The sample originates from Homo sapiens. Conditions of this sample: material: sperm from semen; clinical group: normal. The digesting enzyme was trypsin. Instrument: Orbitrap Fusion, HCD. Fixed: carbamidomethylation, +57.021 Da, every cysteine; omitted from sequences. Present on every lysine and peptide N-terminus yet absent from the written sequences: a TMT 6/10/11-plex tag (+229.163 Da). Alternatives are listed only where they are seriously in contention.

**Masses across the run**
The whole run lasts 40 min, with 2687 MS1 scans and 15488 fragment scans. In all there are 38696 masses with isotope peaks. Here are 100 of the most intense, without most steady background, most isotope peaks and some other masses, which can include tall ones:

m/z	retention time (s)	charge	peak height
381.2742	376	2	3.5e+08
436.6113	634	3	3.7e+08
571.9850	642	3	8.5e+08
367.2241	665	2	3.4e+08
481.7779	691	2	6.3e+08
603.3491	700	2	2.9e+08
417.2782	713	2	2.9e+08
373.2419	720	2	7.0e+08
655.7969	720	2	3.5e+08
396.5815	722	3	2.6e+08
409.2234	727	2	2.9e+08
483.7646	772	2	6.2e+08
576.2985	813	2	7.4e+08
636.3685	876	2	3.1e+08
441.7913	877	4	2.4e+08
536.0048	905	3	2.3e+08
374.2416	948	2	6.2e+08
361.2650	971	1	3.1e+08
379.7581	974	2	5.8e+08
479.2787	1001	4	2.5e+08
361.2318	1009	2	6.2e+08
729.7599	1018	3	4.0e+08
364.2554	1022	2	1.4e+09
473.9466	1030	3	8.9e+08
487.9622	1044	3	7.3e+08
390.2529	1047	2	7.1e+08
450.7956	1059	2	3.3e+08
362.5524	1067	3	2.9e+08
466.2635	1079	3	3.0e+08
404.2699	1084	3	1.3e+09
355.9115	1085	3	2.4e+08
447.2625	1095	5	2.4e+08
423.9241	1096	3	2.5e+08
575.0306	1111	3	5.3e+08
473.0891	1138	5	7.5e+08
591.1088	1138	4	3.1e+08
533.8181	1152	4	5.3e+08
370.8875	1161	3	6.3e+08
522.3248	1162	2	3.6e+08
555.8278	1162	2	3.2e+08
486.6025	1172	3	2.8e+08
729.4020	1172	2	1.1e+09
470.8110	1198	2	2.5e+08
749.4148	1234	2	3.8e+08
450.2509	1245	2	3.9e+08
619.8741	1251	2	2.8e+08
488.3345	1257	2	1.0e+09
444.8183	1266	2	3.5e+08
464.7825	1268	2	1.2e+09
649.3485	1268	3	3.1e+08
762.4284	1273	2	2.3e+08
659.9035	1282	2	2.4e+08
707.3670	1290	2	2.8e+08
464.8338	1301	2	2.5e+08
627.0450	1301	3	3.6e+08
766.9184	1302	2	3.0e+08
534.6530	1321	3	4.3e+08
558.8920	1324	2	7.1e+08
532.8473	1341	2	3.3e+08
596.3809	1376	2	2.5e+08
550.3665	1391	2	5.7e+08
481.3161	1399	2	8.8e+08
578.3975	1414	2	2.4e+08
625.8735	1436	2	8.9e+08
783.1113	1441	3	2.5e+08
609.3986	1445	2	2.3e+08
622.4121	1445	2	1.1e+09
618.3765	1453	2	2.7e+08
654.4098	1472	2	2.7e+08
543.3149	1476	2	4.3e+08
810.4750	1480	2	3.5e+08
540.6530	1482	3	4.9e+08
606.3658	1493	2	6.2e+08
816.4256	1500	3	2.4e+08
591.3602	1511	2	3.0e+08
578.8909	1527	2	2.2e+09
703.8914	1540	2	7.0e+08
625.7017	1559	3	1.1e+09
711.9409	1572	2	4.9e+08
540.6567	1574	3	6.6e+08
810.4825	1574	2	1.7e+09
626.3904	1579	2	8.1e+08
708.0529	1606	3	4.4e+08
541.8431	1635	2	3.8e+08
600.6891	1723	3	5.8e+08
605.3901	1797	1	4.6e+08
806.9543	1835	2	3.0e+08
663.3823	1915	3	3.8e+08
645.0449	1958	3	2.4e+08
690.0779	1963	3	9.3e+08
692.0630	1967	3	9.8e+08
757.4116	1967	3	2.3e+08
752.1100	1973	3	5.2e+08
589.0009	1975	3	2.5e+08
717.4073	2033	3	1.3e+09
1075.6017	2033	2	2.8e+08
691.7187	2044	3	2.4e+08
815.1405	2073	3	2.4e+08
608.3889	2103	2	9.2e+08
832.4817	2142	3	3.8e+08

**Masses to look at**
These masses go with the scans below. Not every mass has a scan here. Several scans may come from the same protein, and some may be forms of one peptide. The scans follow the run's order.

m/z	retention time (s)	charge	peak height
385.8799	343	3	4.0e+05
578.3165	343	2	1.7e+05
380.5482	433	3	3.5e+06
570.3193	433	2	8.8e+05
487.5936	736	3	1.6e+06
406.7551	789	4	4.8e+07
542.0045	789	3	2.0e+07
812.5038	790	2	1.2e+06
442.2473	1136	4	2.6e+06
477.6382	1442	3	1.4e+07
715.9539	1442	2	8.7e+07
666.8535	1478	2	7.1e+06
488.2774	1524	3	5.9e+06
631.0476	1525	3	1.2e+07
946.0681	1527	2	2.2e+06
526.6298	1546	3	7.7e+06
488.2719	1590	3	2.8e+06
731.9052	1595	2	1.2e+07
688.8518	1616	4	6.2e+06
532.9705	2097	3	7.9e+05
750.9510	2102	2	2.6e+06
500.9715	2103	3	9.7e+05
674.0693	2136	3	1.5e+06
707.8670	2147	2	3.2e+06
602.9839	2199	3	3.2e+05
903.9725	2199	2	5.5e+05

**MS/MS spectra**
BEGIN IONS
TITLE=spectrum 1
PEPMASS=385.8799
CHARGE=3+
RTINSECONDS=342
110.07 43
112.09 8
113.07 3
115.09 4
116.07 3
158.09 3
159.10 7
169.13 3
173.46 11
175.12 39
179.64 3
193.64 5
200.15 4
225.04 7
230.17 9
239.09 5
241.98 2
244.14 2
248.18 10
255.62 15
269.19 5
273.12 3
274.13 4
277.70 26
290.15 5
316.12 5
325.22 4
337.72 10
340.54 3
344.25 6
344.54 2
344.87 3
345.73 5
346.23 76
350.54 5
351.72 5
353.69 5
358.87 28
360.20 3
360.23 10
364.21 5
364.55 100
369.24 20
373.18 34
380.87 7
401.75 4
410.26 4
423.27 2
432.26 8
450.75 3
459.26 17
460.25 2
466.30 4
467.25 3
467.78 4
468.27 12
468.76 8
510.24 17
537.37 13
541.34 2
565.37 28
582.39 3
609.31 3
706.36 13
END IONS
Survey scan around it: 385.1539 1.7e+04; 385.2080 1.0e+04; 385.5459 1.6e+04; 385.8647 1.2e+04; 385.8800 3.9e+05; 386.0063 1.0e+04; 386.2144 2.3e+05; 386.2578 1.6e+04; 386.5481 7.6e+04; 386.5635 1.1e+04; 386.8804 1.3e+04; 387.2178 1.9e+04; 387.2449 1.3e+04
Ions assigned: 175.12 y1 | 290.15 y2 | 193.64 b1^2 | 582.39 b3 | 360.23 b4^2 | 158.09 y1-NH3 | 273.12 y2-NH3 | 373.18 y3-CH4SO | 510.24 y4-CH4SO | 609.31 y5-CH4SO | 706.36 y6-CH4SO | 466.30 b2-NH3 | 565.37 b3-NH3 | 351.72 b4-NH3^2 | 364.55 p-CH4SO^3 | 110.07 imm. H | 112.09 imm. R-NH3 | 230.17 intact tag
Top hit: RPVHM[+15.9949]DR 99%
Source protein: Nucleoporin Nup37 (NUP37, Q8NFH4)

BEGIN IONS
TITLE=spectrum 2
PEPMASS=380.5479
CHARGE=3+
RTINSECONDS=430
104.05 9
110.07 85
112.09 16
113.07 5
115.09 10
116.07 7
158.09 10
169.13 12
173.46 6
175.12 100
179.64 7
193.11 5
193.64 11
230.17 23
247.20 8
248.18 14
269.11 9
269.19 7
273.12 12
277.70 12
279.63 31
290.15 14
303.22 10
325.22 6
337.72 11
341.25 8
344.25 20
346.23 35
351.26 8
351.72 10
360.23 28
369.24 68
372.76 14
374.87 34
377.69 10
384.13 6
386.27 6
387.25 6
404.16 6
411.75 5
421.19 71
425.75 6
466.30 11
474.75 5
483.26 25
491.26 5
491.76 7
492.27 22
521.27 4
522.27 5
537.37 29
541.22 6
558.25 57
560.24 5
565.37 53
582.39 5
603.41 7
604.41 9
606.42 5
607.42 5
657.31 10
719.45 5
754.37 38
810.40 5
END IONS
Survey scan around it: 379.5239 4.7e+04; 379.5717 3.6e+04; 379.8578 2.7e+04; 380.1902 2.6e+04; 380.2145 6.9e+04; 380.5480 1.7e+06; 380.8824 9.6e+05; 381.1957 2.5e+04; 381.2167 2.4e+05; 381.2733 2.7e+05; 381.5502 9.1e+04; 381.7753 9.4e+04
Relative to scan 1, this peptide measures about 16.00 Da lighter. Recurring here: that scan's b1^2, b3, b4^2, y1 and y2.
Ions assigned: 175.12 y1 | 290.15 y2 | 421.19 y3 | 558.25 y4 | 279.63 y4^2 | 657.31 y5 | 754.37 y6 | 377.69 y6^2 | 386.27 b1 | 193.64 b1^2 | 582.39 b3 | 719.45 b4 | 360.23 b4^2 | 425.75 b5^2 | 483.26 b6^2 | 158.09 y1-NH3 | 273.12 y2-NH3 | 404.16 y3-NH3 | 541.22 y4-NH3 | 466.30 b2-NH3 | 565.37 b3-NH3 | 351.72 b4-NH3^2 | 474.75 b6-NH3^2 | 374.87 p-NH3^3 | 269.11 int. HM | 384.13 int. HMD | 104.05 imm. M | 110.07 imm. H | 112.09 imm. R-NH3 | 230.17 intact tag
Top hit: RPVHMDR 99%
Source protein: Nucleoporin Nup37 (NUP37, Q8NFH4)

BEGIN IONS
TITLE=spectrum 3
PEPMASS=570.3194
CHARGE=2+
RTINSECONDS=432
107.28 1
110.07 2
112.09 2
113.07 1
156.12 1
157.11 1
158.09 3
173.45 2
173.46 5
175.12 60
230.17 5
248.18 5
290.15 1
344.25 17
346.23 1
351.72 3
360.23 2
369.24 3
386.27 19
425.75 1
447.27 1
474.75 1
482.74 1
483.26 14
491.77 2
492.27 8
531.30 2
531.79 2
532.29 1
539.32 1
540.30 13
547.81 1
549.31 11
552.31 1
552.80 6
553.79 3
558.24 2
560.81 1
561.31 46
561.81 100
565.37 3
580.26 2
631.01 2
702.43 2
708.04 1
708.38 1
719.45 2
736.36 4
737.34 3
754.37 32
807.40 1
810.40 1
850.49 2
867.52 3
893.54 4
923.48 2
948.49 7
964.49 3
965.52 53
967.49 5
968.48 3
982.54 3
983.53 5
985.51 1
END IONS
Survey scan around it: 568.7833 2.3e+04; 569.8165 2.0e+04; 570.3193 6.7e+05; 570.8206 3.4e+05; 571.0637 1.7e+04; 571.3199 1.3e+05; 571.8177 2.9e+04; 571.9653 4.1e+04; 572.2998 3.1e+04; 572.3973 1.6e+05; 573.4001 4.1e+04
Same neutral mass as scan 2, in a different charge state and at about the same time. Shared peaks include scan 2's b4, b4^2, b5^2, b6^2, y1, y2, y4 and y6.
Ions assigned: 175.12 y1 | 290.15 y2 | 558.24 y4 | 754.37 y6 | 386.27 b1 | 719.45 b4 | 360.23 b4^2 | 850.49 b5 | 425.75 b5^2 | 965.52 b6 | 483.26 b6^2 | 157.11 y1-H2O | 158.09 y1-NH3 | 736.36 y6-H2O | 737.34 y6-NH3 | 565.37 b3-NH3 | 702.43 b4-NH3 | 351.72 b4-NH3^2 | 948.49 b6-NH3 | 474.75 b6-NH3^2 | 561.31 p-H2O^2 | 561.81 p-NH3^2 | 580.26 int. PVHMD | 110.07 imm. H | 112.09 imm. R-NH3 | 230.17 intact tag
Top hit: RPVHMDR 95%
Source protein: Nucleoporin Nup37 (NUP37, Q8NFH4)

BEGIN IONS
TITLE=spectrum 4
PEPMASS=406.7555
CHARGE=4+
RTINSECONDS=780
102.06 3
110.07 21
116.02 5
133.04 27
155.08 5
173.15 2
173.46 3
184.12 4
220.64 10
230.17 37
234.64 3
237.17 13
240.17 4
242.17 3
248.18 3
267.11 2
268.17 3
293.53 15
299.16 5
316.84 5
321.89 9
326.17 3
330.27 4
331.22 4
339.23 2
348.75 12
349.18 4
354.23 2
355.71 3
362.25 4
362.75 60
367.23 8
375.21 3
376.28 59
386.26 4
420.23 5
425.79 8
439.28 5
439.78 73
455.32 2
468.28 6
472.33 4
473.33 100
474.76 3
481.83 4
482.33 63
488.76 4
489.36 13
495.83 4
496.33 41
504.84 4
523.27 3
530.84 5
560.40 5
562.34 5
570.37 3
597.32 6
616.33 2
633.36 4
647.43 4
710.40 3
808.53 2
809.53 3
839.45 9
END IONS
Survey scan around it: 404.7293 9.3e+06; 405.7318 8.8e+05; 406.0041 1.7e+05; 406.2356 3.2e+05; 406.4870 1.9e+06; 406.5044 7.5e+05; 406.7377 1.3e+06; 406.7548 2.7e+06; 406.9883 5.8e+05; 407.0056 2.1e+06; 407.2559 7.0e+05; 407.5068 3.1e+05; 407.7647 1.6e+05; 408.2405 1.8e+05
Ions assigned: 376.28 y1 | 473.33 y2 | 237.17 y2^2 | 633.36 y3 | 367.23 b1 | 184.12 b1^2 | 362.75 b2^2 | 242.17 b2^3 | 439.78 b4^2 | 293.53 b4^3 | 496.33 b5^2 | 331.22 b5^3 | 455.32 y2-H2O | 616.33 y3-NH3 | 339.23 a1 | 155.08 int. PG | 268.17 int. PGL | 110.07 imm. H | 133.04 imm. C(cam) | 230.17 intact tag
Top hit: HKPGLCPK 99%
Source protein: WAP four-disulfide core domain protein 8 (WFDC8, Q8IUA0)

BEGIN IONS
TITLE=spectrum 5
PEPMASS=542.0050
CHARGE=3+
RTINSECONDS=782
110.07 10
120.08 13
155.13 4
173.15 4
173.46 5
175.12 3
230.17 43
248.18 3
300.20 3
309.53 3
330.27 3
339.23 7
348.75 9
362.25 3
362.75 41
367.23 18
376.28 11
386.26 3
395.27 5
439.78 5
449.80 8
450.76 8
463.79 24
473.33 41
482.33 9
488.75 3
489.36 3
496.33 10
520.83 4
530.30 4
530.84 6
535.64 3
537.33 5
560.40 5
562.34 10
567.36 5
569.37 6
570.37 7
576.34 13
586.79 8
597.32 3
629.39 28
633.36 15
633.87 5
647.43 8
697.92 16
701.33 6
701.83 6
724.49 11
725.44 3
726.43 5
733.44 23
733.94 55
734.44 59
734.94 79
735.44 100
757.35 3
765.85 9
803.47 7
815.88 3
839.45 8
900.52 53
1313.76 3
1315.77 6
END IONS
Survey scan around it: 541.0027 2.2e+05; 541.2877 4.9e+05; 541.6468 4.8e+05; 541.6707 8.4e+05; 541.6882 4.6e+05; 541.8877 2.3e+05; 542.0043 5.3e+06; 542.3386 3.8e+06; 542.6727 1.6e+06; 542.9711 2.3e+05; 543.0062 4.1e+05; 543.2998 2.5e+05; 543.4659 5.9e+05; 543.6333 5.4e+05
The same neutral mass as scan 4, at another charge and at about the same time. Recurring here: that scan's b1, b2^2, b4^2, b5^2, y1, y2 and y3.
Ions assigned: 376.28 y1 | 473.33 y2 | 633.36 y3 | 803.47 y5 | 900.52 y6 | 450.76 y6^2 | 629.39 y7^2 | 367.23 b1 | 724.49 b2 | 362.75 b2^2 | 439.78 b4^2 | 496.33 b5^2 | 576.34 b6^2 | 339.23 a1 | 110.07 imm. H | 230.17 intact tag
Top hit: HKPGLCPK 99%
Source protein: WAP four-disulfide core domain protein 8 (WFDC8, Q8IUA0)
Likely interfering peptide: THELEHSAIK (3+, m/z 541.65): 489.36 y2 | 560.40 y3 | 597.32 b3 | 647.43 y4 | 839.45 b5

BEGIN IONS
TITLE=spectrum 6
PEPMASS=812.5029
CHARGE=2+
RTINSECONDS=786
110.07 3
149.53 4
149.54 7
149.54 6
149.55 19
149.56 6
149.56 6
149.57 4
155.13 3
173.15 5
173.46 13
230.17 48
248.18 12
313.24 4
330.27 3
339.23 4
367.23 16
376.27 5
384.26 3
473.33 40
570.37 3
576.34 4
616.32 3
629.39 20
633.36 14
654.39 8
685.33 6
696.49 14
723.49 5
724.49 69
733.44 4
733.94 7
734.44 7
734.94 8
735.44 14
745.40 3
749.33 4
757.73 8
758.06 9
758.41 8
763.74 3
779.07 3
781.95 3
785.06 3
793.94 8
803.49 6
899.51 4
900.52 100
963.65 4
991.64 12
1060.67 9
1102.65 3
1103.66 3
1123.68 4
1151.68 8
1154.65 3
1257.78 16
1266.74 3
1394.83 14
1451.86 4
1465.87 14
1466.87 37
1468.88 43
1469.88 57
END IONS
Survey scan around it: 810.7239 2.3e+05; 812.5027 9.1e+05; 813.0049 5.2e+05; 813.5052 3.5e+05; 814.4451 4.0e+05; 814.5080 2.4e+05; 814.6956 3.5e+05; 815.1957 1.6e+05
Same neutral mass as scan 4, in a different charge state and at about the same time. Recurring here: that scan's b1, y1, y2 and y3.
Ions assigned: 376.27 y1 | 473.33 y2 | 633.36 y3 | 900.52 y6 | 1257.78 y7 | 629.39 y7^2 | 367.23 b1 | 724.49 b2 | 991.64 b5 | 1151.68 b6 | 576.34 b6^2 | 339.23 a1 | 696.49 a2 | 963.65 a5 | 1123.68 a6 | 110.07 imm. H | 230.17 intact tag
Top hit: HKPGLCPK 98%
Source protein: WAP four-disulfide core domain protein 8 (WFDC8, Q8IUA0)

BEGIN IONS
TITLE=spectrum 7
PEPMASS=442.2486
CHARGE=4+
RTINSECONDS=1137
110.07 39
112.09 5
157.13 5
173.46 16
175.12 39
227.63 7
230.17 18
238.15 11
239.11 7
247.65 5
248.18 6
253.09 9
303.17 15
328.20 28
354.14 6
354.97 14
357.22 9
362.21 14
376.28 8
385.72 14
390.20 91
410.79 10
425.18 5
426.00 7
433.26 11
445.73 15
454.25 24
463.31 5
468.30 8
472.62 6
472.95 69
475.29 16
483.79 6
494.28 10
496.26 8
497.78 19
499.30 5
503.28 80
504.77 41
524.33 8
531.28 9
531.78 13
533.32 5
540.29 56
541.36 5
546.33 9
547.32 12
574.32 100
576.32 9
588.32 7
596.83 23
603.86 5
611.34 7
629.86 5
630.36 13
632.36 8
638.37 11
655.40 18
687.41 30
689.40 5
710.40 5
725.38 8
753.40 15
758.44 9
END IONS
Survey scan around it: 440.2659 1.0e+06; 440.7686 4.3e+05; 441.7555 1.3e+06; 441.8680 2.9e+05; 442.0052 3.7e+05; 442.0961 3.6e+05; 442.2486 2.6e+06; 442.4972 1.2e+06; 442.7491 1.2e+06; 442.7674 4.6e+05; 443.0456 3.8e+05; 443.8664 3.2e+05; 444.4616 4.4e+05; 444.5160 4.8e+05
Ions assigned: 175.12 y1 | 541.36 y4 | 655.40 y5 | 328.20 y5^2 | 385.72 y6^2 | 454.25 y7^2 | 303.17 y7^3 | 504.77 y8^2 | 540.29 y9^2 | 596.83 y10^2 | 632.36 y11^2 | 390.20 b1 | 503.28 b2 | 574.32 b3 | 687.41 b4 | 758.44 b5 | 524.33 y4-NH3 | 638.37 y5-NH3 | 753.40 y6-NH3 | 445.73 y7-NH3^2 | 496.26 y8-NH3^2 | 531.78 y9-NH3^2 | 362.21 a1 | 475.29 a2 | 546.33 a3 | 239.11 int. TH | 253.09 int. HD | 354.14 int. THD | 425.18 int. ATHD | 110.07 imm. H | 112.09 imm. R-NH3 | 230.17 intact tag
Top hit: CLALATHDNPLRR 99%
Source protein: Sarcoplasmic/endoplasmic reticulum calcium ATPase 2 (ATP2A2, P16615)

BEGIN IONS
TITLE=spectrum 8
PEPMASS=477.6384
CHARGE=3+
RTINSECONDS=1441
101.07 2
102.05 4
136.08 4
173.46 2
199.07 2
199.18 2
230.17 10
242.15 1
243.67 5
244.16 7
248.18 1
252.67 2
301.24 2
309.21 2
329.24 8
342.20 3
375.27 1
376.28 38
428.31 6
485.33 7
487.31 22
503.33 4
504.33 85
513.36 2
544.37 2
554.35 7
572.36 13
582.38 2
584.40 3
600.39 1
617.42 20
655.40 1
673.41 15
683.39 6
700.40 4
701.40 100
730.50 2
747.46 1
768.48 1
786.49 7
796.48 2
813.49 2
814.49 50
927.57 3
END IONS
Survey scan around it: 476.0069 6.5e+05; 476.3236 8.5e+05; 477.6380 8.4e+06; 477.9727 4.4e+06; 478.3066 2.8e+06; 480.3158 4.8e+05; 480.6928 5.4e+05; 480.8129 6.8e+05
Ions assigned: 376.28 y1 | 504.33 y2 | 252.67 y2^2 | 617.42 y3 | 309.21 y3^2 | 730.50 y4 | 329.24 b1 | 428.31 b2 | 485.33 b3 | 572.36 b4 | 701.40 b5 | 814.49 b6 | 927.57 b7 | 487.31 y2-NH3 | 244.16 y2-NH3^2 | 600.39 y3-NH3 | 554.35 b4-H2O | 683.39 b5-H2O | 796.48 b6-H2O | 301.24 a1 | 544.37 a4 | 673.41 a5 | 786.49 a6 | 242.15 int. IQ | 101.07 imm. Q | 102.05 imm. E | 230.17 intact tag
Top hit: VVGSELIQK 99%
Source protein: 26S proteasome regulatory subunit 4 (PSMC1, P62191)

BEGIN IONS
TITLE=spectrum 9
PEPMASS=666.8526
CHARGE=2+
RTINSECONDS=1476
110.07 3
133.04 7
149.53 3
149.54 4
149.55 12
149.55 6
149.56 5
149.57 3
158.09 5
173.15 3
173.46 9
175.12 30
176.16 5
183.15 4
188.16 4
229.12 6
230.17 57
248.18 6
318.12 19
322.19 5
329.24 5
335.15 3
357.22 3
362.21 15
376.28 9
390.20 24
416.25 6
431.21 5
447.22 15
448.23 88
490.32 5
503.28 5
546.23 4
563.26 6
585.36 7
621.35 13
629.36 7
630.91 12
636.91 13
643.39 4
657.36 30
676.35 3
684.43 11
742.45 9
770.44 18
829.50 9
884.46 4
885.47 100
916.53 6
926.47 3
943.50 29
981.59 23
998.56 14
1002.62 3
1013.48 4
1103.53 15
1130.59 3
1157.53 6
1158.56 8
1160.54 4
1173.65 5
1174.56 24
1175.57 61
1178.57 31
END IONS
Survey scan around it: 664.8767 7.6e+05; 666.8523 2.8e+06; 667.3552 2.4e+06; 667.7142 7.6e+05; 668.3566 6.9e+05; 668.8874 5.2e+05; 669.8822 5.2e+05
Ions assigned: 175.12 y1 | 335.15 y2 | 448.23 y3 | 563.26 y4 | 676.35 y5 | 943.50 y8 | 390.20 b1 | 447.22 b2 | 657.36 b4 | 770.44 b5 | 885.47 b6 | 998.56 b7 | 158.09 y1-NH3 | 318.12 y2-NH3 | 431.21 y3-NH3 | 546.23 y4-NH3 | 926.47 y8-NH3 | 362.21 a1 | 629.36 a4 | 742.45 a5 | 229.12 int. ID | 133.04 imm. C(cam) | 230.17 intact tag
Top hit: CGPLIDLCR 99%
Source protein: Threonine--tRNA ligase 1, cytoplasmic (TARS1, P26639)

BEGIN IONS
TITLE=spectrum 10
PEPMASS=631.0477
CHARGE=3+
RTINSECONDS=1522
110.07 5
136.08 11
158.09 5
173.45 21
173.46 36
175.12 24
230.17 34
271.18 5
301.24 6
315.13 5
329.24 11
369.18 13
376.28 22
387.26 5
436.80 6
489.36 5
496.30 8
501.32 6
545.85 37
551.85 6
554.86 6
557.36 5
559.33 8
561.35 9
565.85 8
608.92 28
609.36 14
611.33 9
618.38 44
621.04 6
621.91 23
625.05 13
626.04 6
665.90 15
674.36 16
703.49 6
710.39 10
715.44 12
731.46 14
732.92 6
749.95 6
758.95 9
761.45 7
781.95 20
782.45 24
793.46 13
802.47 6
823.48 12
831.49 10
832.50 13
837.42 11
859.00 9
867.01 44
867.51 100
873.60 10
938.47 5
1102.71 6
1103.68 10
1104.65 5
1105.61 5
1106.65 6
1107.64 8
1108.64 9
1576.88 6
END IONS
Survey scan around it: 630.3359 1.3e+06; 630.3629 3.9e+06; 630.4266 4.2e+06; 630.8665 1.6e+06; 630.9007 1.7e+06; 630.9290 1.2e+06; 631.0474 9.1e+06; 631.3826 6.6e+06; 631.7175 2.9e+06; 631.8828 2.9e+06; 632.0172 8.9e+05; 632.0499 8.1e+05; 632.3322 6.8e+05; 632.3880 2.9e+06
Ions assigned: 175.12 y1 | 761.45 y7 | 781.95 y12^2 | 329.24 b1 | 436.80 b4^2 | 501.32 b5^2 | 565.85 b6^2 | 609.36 b7^2 | 665.90 b8^2 | 715.44 b9^2 | 758.95 b10^2 | 802.47 b11^2 | 158.09 y1-NH3 | 271.18 y2-NH3 | 749.95 b10-H2O^2 | 793.46 b11-H2O^2 | 301.24 a1 | 625.05 p-H2O^3 | 230.17 intact tag | 782.45 y12^2 iso1
Top hit: VVSKEESIVSSLR 99%
Source protein: ADP-ribosylation factor GTPase-activating protein 3 (ARFGAP3, Q9NP61)

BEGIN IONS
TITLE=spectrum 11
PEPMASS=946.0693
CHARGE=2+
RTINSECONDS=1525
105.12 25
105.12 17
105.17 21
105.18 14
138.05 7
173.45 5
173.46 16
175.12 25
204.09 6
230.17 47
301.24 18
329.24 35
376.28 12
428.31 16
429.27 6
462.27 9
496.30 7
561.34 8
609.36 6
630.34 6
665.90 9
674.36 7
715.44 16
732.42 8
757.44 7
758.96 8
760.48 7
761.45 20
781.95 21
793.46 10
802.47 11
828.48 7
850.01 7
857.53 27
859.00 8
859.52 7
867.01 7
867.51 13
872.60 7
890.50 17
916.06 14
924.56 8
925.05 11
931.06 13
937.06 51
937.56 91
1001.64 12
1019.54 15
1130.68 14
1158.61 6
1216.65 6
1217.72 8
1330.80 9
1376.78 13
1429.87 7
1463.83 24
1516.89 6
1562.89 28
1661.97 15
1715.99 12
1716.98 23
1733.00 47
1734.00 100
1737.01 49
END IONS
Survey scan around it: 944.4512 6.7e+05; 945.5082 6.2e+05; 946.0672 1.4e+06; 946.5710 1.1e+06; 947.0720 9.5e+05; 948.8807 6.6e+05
The same neutral mass as scan 10, at another charge and at about the same time. Shared peaks include that scan's b7^2, b8^2, b9^2, b10^2, b11^2, y1, y7 and y12^2.
Ions assigned: 175.12 y1 | 462.27 y4 | 561.34 y5 | 761.45 y7 | 890.50 y8 | 1019.54 y9 | 1463.83 y11 | 732.42 y11^2 | 1562.89 y12 | 781.95 y12^2 | 329.24 b1 | 428.31 b2 | 872.60 b4 | 1001.64 b5 | 1130.68 b6 | 1217.72 b7 | 609.36 b7^2 | 1330.80 b8 | 665.90 b8^2 | 1429.87 b9 | 715.44 b9^2 | 1516.89 b10 | 758.96 b10^2 | 802.47 b11^2 | 859.00 b12^2 | 793.46 b11-H2O^2 | 850.01 b12-H2O^2 | 301.24 a1 | 937.06 p-H2O^2 | 937.56 p-NH3^2 | 230.17 intact tag
Top hit: VVSKEESIVSSLR 99%
Source protein: ADP-ribosylation factor GTPase-activating protein 3 (ARFGAP3, Q9NP61)

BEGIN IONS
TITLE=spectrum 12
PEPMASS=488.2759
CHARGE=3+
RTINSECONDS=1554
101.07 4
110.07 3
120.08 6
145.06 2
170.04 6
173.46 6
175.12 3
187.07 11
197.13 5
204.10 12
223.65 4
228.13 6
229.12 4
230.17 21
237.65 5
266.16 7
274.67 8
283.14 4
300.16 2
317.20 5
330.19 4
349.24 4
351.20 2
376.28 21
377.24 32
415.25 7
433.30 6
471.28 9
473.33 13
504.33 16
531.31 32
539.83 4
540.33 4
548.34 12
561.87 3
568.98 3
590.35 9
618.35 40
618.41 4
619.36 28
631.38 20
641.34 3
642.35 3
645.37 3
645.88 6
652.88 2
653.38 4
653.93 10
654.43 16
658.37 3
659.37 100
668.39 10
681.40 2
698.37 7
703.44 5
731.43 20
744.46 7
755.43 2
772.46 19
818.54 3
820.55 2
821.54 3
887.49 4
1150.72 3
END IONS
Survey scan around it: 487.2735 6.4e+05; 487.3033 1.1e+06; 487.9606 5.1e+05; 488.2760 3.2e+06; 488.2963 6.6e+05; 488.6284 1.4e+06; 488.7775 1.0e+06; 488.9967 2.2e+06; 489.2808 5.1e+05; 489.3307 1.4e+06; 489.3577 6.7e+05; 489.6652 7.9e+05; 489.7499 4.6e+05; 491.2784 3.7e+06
Ions assigned: 175.12 y1 | 668.39 y5 | 415.25 b3 | 641.34 b5 | 698.37 b6 | 230.17 intact tag
Top hit: AGGPEGPPWLPR 90%
Source protein: Tubulin--tyrosine ligase-like protein 12 (TTLL12, Q14166)
Likely interfering peptide: SPGFILDQK (3+, m/z 488.29): 376.28 y1 | 471.28 b3 | 504.33 y2 | 618.35 b4 | 619.36 y3 | 731.43 b5

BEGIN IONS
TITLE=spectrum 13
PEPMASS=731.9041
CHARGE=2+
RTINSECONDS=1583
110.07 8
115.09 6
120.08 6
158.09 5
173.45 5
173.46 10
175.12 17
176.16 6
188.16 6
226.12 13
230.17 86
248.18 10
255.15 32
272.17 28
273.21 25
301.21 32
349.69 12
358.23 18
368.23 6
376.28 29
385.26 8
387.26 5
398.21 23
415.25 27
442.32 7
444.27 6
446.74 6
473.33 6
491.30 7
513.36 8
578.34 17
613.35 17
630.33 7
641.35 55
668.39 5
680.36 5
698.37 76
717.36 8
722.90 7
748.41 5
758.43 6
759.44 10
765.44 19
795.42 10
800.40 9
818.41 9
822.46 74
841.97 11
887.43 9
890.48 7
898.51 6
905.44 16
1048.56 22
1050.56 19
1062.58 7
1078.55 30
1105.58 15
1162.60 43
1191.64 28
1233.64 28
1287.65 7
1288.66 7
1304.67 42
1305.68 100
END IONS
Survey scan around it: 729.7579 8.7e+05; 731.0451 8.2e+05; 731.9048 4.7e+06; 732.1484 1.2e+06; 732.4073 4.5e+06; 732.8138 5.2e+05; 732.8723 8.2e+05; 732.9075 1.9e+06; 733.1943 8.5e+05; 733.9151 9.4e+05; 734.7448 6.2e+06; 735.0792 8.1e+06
Same neutral mass as scan 12, in a different charge state and at about the same time. Recurring here: that scan's b3, b5, b6, y1 and y5.
Ions assigned: 175.12 y1 | 272.17 y2 | 385.26 y3 | 668.39 y5 | 765.44 y6 | 822.46 y7 | 1048.56 y9 | 1105.58 y10 | 1162.60 y11 | 301.21 b1 | 358.23 b2 | 415.25 b3 | 641.35 b5 | 698.37 b6 | 795.42 b7 | 1078.55 b9 | 1191.64 b10 | 158.09 y1-NH3 | 255.15 y2-NH3 | 368.23 y3-NH3 | 748.41 y6-NH3 | 680.36 b6-H2O | 273.21 a1 | 387.26 a3 | 613.35 a5 | 1050.56 a9 | 722.90 p-H2O^2 | 230.17 intact tag
Top hit: AGGPEGPPWLPR 99%
Source protein: Tubulin--tyrosine ligase-like protein 12 (TTLL12, Q14166)

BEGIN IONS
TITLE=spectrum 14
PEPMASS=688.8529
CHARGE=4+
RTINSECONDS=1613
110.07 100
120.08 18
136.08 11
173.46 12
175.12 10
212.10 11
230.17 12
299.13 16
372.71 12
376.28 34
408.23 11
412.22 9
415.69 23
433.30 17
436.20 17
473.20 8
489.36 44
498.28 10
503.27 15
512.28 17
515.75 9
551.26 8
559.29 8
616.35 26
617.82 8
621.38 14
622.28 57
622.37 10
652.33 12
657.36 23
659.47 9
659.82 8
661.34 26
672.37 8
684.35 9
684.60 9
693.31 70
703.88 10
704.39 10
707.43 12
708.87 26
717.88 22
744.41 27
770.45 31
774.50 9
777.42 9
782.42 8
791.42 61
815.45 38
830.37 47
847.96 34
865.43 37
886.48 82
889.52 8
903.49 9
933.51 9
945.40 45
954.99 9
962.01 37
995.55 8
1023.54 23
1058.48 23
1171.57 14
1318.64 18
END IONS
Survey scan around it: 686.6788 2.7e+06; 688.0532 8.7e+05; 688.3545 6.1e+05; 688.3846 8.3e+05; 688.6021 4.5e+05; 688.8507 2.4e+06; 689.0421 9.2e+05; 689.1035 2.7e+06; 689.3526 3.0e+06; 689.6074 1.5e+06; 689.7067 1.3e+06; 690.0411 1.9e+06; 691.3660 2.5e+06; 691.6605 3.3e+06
Ions assigned: 175.12 y1 | 436.20 y3 | 622.28 y4 | 693.31 y5 | 830.37 y6 | 415.69 y6^2 | 945.40 y7 | 473.20 y7^2 | 1058.48 y8 | 1171.57 y9 | 1318.64 y10 | 659.82 y10^2 | 865.43 y14^2 | 503.27 b3 | 616.35 b4 | 744.41 b5 | 815.45 b6 | 886.48 b7 | 1023.54 b8 | 512.28 b8^2 | 617.82 b10^2 | 661.34 b11^2 | 717.88 b12^2 | 791.42 b13^2 | 847.96 b14^2 | 962.01 b16^2 | 652.33 b11-H2O^2 | 708.87 b12-H2O^2 | 995.55 a8 | 684.35 p-H2O^4 | 684.60 p-NH3^4 | 212.10 int. PN | 299.13 int. PNS | 412.22 int. PNSI | 559.29 int. PNSIF | 672.37 int. PNSIFL | 110.07 imm. H | 120.08 imm. F | 230.17 intact tag
Top hit: ESGLQAAHPNSIFLIDHAWTCR 99%
Source protein: Tubulin--tyrosine ligase-like protein 12 (TTLL12, Q14166)

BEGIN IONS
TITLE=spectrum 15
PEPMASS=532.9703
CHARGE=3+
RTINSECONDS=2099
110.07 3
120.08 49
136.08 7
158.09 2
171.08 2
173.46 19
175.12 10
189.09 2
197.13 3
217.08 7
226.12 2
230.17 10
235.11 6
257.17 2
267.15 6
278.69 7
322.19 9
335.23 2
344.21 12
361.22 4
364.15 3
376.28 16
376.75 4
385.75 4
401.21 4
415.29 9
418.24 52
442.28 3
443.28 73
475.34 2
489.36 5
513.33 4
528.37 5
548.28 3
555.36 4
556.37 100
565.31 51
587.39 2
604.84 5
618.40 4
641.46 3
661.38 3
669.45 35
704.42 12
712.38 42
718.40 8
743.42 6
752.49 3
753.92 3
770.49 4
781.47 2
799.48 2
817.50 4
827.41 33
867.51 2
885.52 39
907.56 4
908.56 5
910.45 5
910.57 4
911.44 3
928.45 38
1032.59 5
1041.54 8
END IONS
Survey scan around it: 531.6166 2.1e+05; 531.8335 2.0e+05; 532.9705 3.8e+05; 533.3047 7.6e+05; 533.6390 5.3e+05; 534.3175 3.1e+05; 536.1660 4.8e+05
Ions assigned: 175.12 y1 | 361.22 y3 | 418.24 y4 | 565.31 y5 | 712.38 y6 | 827.41 y7 | 928.45 y8 | 1041.54 y9 | 344.21 b1 | 443.28 b2 | 556.37 b3 | 669.45 b4 | 770.49 b5 | 885.52 b6 | 1032.59 b7 | 158.09 y1-NH3 | 401.21 y4-NH3 | 548.28 y5-NH3 | 752.49 b5-H2O | 867.51 b6-H2O | 415.29 a2 | 528.37 a3 | 641.46 a4 | 189.09 int. TD-CO | 217.08 int. TD | 364.15 int. TDF | 120.08 imm. F | 230.17 intact tag
Top hit: NVLITDFFGSVR 99%
Source protein: GPI-anchor transamidase (PIGK, Q92643)

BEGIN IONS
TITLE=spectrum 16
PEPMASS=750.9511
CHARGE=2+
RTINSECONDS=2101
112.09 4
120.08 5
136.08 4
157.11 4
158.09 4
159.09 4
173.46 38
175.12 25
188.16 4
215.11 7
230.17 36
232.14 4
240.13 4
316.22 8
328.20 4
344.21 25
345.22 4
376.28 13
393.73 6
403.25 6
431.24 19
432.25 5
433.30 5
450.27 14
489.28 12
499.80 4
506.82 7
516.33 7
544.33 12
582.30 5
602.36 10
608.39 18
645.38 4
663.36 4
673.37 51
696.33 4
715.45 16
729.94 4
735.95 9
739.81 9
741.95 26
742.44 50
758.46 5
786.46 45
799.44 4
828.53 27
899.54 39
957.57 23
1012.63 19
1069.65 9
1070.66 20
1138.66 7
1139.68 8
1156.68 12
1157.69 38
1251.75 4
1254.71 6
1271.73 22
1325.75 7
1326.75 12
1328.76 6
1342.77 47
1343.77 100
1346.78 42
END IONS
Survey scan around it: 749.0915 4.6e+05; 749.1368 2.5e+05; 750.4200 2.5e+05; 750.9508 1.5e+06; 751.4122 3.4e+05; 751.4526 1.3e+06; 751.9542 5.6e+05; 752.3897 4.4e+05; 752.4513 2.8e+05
Ions assigned: 175.12 y1 | 232.14 y2 | 345.22 y3 | 432.25 y4 | 489.28 y5 | 602.36 y6 | 715.45 y7 | 828.53 y8 | 957.57 y9 | 1070.66 y10 | 1157.69 y11 | 344.21 b1 | 431.24 b2 | 544.33 b3 | 673.37 b4 | 786.46 b5 | 899.54 b6 | 1012.63 b7 | 1069.65 b8 | 1156.68 b9 | 157.11 y1-H2O | 158.09 y1-NH3 | 215.11 y2-NH3 | 328.20 y3-NH3 | 1139.68 y11-H2O | 1138.66 b9-H2O | 1251.75 b10-H2O | 316.22 a1 | 403.25 a2 | 516.33 a3 | 645.38 a4 | 758.46 a5 | 741.95 p-H2O^2 | 742.44 p-NH3^2 | 112.09 imm. R-NH3 | 230.17 intact tag
Top hit: NSLEILLGSIGR 99%
Source protein: COMM domain-containing protein 3 (COMMD3, Q9UBI1)

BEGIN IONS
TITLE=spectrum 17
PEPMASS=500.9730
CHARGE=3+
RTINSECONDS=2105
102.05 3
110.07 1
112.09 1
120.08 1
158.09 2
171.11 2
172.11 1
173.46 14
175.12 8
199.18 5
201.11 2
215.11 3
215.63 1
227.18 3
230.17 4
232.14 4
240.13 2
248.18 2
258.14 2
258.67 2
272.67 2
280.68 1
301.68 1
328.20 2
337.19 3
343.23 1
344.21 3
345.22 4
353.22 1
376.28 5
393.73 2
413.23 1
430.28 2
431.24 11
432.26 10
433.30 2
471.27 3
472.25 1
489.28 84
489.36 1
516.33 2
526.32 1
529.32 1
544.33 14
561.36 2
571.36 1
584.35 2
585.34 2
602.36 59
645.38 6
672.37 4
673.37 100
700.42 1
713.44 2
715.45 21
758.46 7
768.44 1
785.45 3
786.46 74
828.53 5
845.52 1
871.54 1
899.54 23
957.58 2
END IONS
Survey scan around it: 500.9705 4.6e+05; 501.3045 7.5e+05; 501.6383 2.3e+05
The same neutral mass as scan 16, in a different charge state and at about the same time. Shared peaks include that scan's y2, y3, y4, y5, y6, y7, y8 and y9.
Ions assigned: 175.12 y1 | 232.14 y2 | 345.22 y3 | 432.26 y4 | 489.28 y5 | 602.36 y6 | 301.68 y6^2 | 715.45 y7 | 828.53 y8 | 957.58 y9 | 344.21 b1 | 431.24 b2 | 544.33 b3 | 673.37 b4 | 786.46 b5 | 899.54 b6 | 158.09 y1-NH3 | 215.11 y2-NH3 | 328.20 y3-NH3 | 471.27 y5-H2O | 472.25 y5-NH3 | 584.35 y6-H2O | 585.34 y6-NH3 | 413.23 b2-H2O | 526.32 b3-H2O | 768.44 b5-H2O | 516.33 a3 | 645.38 a4 | 758.46 a5 | 871.54 a6 | 171.11 int. LG | 199.18 int. IL-CO | 227.18 int. IL | 240.13 int. LGS-H2O | 258.14 int. LGS | 102.05 imm. E | 112.09 imm. R-NH3 | 230.17 intact tag
Top hit: NSLEILLGSIGR 90%
Source protein: COMM domain-containing protein 3 (COMMD3, Q9UBI1)

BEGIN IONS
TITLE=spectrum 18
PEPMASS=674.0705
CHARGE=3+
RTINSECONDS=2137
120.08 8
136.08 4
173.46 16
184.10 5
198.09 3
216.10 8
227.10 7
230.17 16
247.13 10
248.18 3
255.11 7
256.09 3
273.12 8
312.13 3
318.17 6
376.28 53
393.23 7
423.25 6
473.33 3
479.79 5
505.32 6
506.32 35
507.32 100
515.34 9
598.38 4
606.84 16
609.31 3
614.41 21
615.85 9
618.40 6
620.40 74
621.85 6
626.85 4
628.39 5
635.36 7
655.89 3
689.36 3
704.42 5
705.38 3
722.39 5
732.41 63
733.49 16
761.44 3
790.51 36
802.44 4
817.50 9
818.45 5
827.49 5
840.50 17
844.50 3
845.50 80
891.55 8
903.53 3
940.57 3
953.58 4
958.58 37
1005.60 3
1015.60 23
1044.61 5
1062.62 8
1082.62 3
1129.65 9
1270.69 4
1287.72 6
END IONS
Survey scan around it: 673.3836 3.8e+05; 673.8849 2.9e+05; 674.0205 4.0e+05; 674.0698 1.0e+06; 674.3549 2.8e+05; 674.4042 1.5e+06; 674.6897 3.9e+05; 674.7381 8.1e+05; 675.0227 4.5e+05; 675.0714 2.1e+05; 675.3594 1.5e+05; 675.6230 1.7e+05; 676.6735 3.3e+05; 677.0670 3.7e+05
Ions assigned: 376.28 y1 | 507.32 y2 | 620.40 y3 | 733.49 y4 | 790.51 y5 | 891.55 y6 | 1005.60 y7 | 1062.62 y8 | 393.23 b1 | 506.32 b2 | 732.41 b4 | 845.50 b5 | 958.58 b6 | 1015.60 b7 | 1129.65 b8 | 1287.72 b10 | 1044.61 y8-H2O | 827.49 b5-H2O | 940.57 b6-H2O | 1270.69 b10-NH3 | 704.42 a4 | 817.50 a5 | 198.09 int. NT-H2O | 216.10 int. NT | 227.10 int. PE | 255.11 int. GNT-H2O | 273.12 int. GNT | 136.08 imm. Y | 230.17 intact tag
Top hit: YLPELLGNTGLLMK 99%
Source protein: HEAT repeat-containing protein 6 (HEATR6, Q6AI08)

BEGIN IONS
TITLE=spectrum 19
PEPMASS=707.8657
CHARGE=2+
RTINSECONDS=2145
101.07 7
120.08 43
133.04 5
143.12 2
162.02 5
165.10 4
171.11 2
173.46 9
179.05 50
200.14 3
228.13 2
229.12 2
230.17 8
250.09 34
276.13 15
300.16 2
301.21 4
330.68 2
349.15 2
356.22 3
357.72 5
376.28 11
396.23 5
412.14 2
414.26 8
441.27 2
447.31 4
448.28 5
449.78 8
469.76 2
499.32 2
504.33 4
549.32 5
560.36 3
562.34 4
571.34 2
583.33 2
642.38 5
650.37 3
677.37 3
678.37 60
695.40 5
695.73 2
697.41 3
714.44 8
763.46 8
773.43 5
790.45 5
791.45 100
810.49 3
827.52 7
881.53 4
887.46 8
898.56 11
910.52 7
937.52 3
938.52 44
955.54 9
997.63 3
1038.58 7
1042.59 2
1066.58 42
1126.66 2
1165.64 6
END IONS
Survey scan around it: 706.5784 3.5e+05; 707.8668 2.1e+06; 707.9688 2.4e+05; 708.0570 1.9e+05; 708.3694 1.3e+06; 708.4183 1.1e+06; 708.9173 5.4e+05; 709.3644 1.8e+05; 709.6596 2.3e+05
Ions assigned: 179.05 y1 | 250.09 y2 | 349.15 y3 | 301.21 b1 | 448.28 b2 | 549.32 b3 | 678.37 b4 | 791.45 b5 | 938.52 b6 | 1066.58 b7 | 1165.64 b8 | 650.37 a4 | 763.46 a5 | 910.52 a6 | 1038.58 a7 | 143.12 int. VA-CO | 171.11 int. VA | 200.14 int. QV-CO | 228.13 int. QV | 276.13 int. FQ | 101.07 imm. Q | 120.08 imm. F | 133.04 imm. C(cam) | 230.17 intact tag
Top hit: AFTELFQVAC 99%
Source protein: Tubulin--tyrosine ligase-like protein 12 (TTLL12, Q14166)

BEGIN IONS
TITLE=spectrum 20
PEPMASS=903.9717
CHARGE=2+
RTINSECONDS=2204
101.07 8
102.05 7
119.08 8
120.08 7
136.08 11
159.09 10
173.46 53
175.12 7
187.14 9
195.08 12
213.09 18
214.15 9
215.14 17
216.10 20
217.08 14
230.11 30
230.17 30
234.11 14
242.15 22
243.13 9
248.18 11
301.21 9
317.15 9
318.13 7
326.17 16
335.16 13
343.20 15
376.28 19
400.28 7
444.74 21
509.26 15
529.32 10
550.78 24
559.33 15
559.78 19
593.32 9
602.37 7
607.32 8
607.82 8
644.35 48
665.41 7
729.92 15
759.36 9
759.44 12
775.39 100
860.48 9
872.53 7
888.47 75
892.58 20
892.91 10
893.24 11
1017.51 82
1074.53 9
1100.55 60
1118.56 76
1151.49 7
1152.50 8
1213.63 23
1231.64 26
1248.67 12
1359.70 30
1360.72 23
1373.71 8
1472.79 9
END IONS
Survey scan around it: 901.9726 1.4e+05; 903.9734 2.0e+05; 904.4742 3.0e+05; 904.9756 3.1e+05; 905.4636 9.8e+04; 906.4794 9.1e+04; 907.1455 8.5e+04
Ions assigned: 234.11 y2 | 335.16 y3 | 301.21 b1 | 400.28 b2 | 529.32 b3 | 644.35 b4 | 775.39 b5 | 888.47 b6 | 1017.51 b7 | 1118.56 b8 | 1231.64 b9 | 1359.70 b10 | 1472.79 b11 | 216.10 y2-H2O | 217.08 y2-NH3 | 317.15 y3-H2O | 318.13 y3-NH3 | 1100.55 b8-H2O | 1213.63 b9-H2O | 860.48 a6 | 187.14 int. TL-CO | 214.15 int. LQ-CO | 215.14 int. TL | 230.11 int. TQ | 242.15 int. LQ | 243.13 int. LE | 343.20 int. TLQ | 101.07 imm. Q | 102.05 imm. E | 230.17 intact tag
Top hit: AVEDMLETLQITQS 99%
Source protein: ER membrane protein complex subunit 2 (EMC2, Q15006)

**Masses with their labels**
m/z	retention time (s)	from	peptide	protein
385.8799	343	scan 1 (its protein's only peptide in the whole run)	RPVHM[+15.9949]DR	NUP37 (rests on one peptide)
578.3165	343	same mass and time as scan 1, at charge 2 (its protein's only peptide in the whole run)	RPVHM[+15.9949]DR	NUP37 (rests on one peptide)
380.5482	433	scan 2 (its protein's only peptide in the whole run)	RPVHMDR	NUP37 (rests on one peptide)
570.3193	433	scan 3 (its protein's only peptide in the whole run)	RPVHMDR	NUP37 (rests on one peptide)
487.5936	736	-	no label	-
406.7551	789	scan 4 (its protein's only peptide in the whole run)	HKPGLCPK	WFDC8 (rests on one peptide)
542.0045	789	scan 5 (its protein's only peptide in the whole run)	HKPGLCPK	WFDC8 (rests on one peptide)
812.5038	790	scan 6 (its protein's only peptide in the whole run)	HKPGLCPK	WFDC8 (rests on one peptide)
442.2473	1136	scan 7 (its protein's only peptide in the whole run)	CLALATHDNPLRR	ATP2A2 (rests on one peptide)
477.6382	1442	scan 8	VVGSELIQK	PSMC1
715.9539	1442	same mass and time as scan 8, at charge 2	VVGSELIQK	PSMC1
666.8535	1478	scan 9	CGPLIDLCR	TARS1
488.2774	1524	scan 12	AGGPEGPPWLPR	TTLL12
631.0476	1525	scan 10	VVSKEESIVSSLR	ARFGAP3
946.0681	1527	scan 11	VVSKEESIVSSLR	ARFGAP3
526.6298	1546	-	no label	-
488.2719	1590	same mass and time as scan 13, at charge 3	AGGPEGPPWLPR	TTLL12
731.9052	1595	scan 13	AGGPEGPPWLPR	TTLL12
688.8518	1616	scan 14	ESGLQAAHPNSIFLIDHAWTCR	TTLL12
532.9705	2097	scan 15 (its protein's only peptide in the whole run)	NVLITDFFGSVR	PIGK (rests on one peptide)
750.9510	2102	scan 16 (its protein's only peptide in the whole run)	NSLEILLGSIGR	COMMD3 (rests on one peptide)
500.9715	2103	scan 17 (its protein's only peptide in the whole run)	NSLEILLGSIGR	COMMD3 (rests on one peptide)
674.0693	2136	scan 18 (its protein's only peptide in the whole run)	YLPELLGNTGLLMK	HEATR6 (rests on one peptide)
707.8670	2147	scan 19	AFTELFQVAC	TTLL12
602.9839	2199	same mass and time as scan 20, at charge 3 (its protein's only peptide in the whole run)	AVEDMLETLQITQS	EMC2 (rests on one peptide)
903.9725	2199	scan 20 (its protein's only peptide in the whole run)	AVEDMLETLQITQS	EMC2 (rests on one peptide)

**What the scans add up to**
- Scans 12, 13, 14 and 19: 3 peptides of Tubulin--tyrosine ligase-like protein 12 (TTLL12, Q14166). These scans cover residues 106-127, 378-389 and 554-563 of its 644 residues.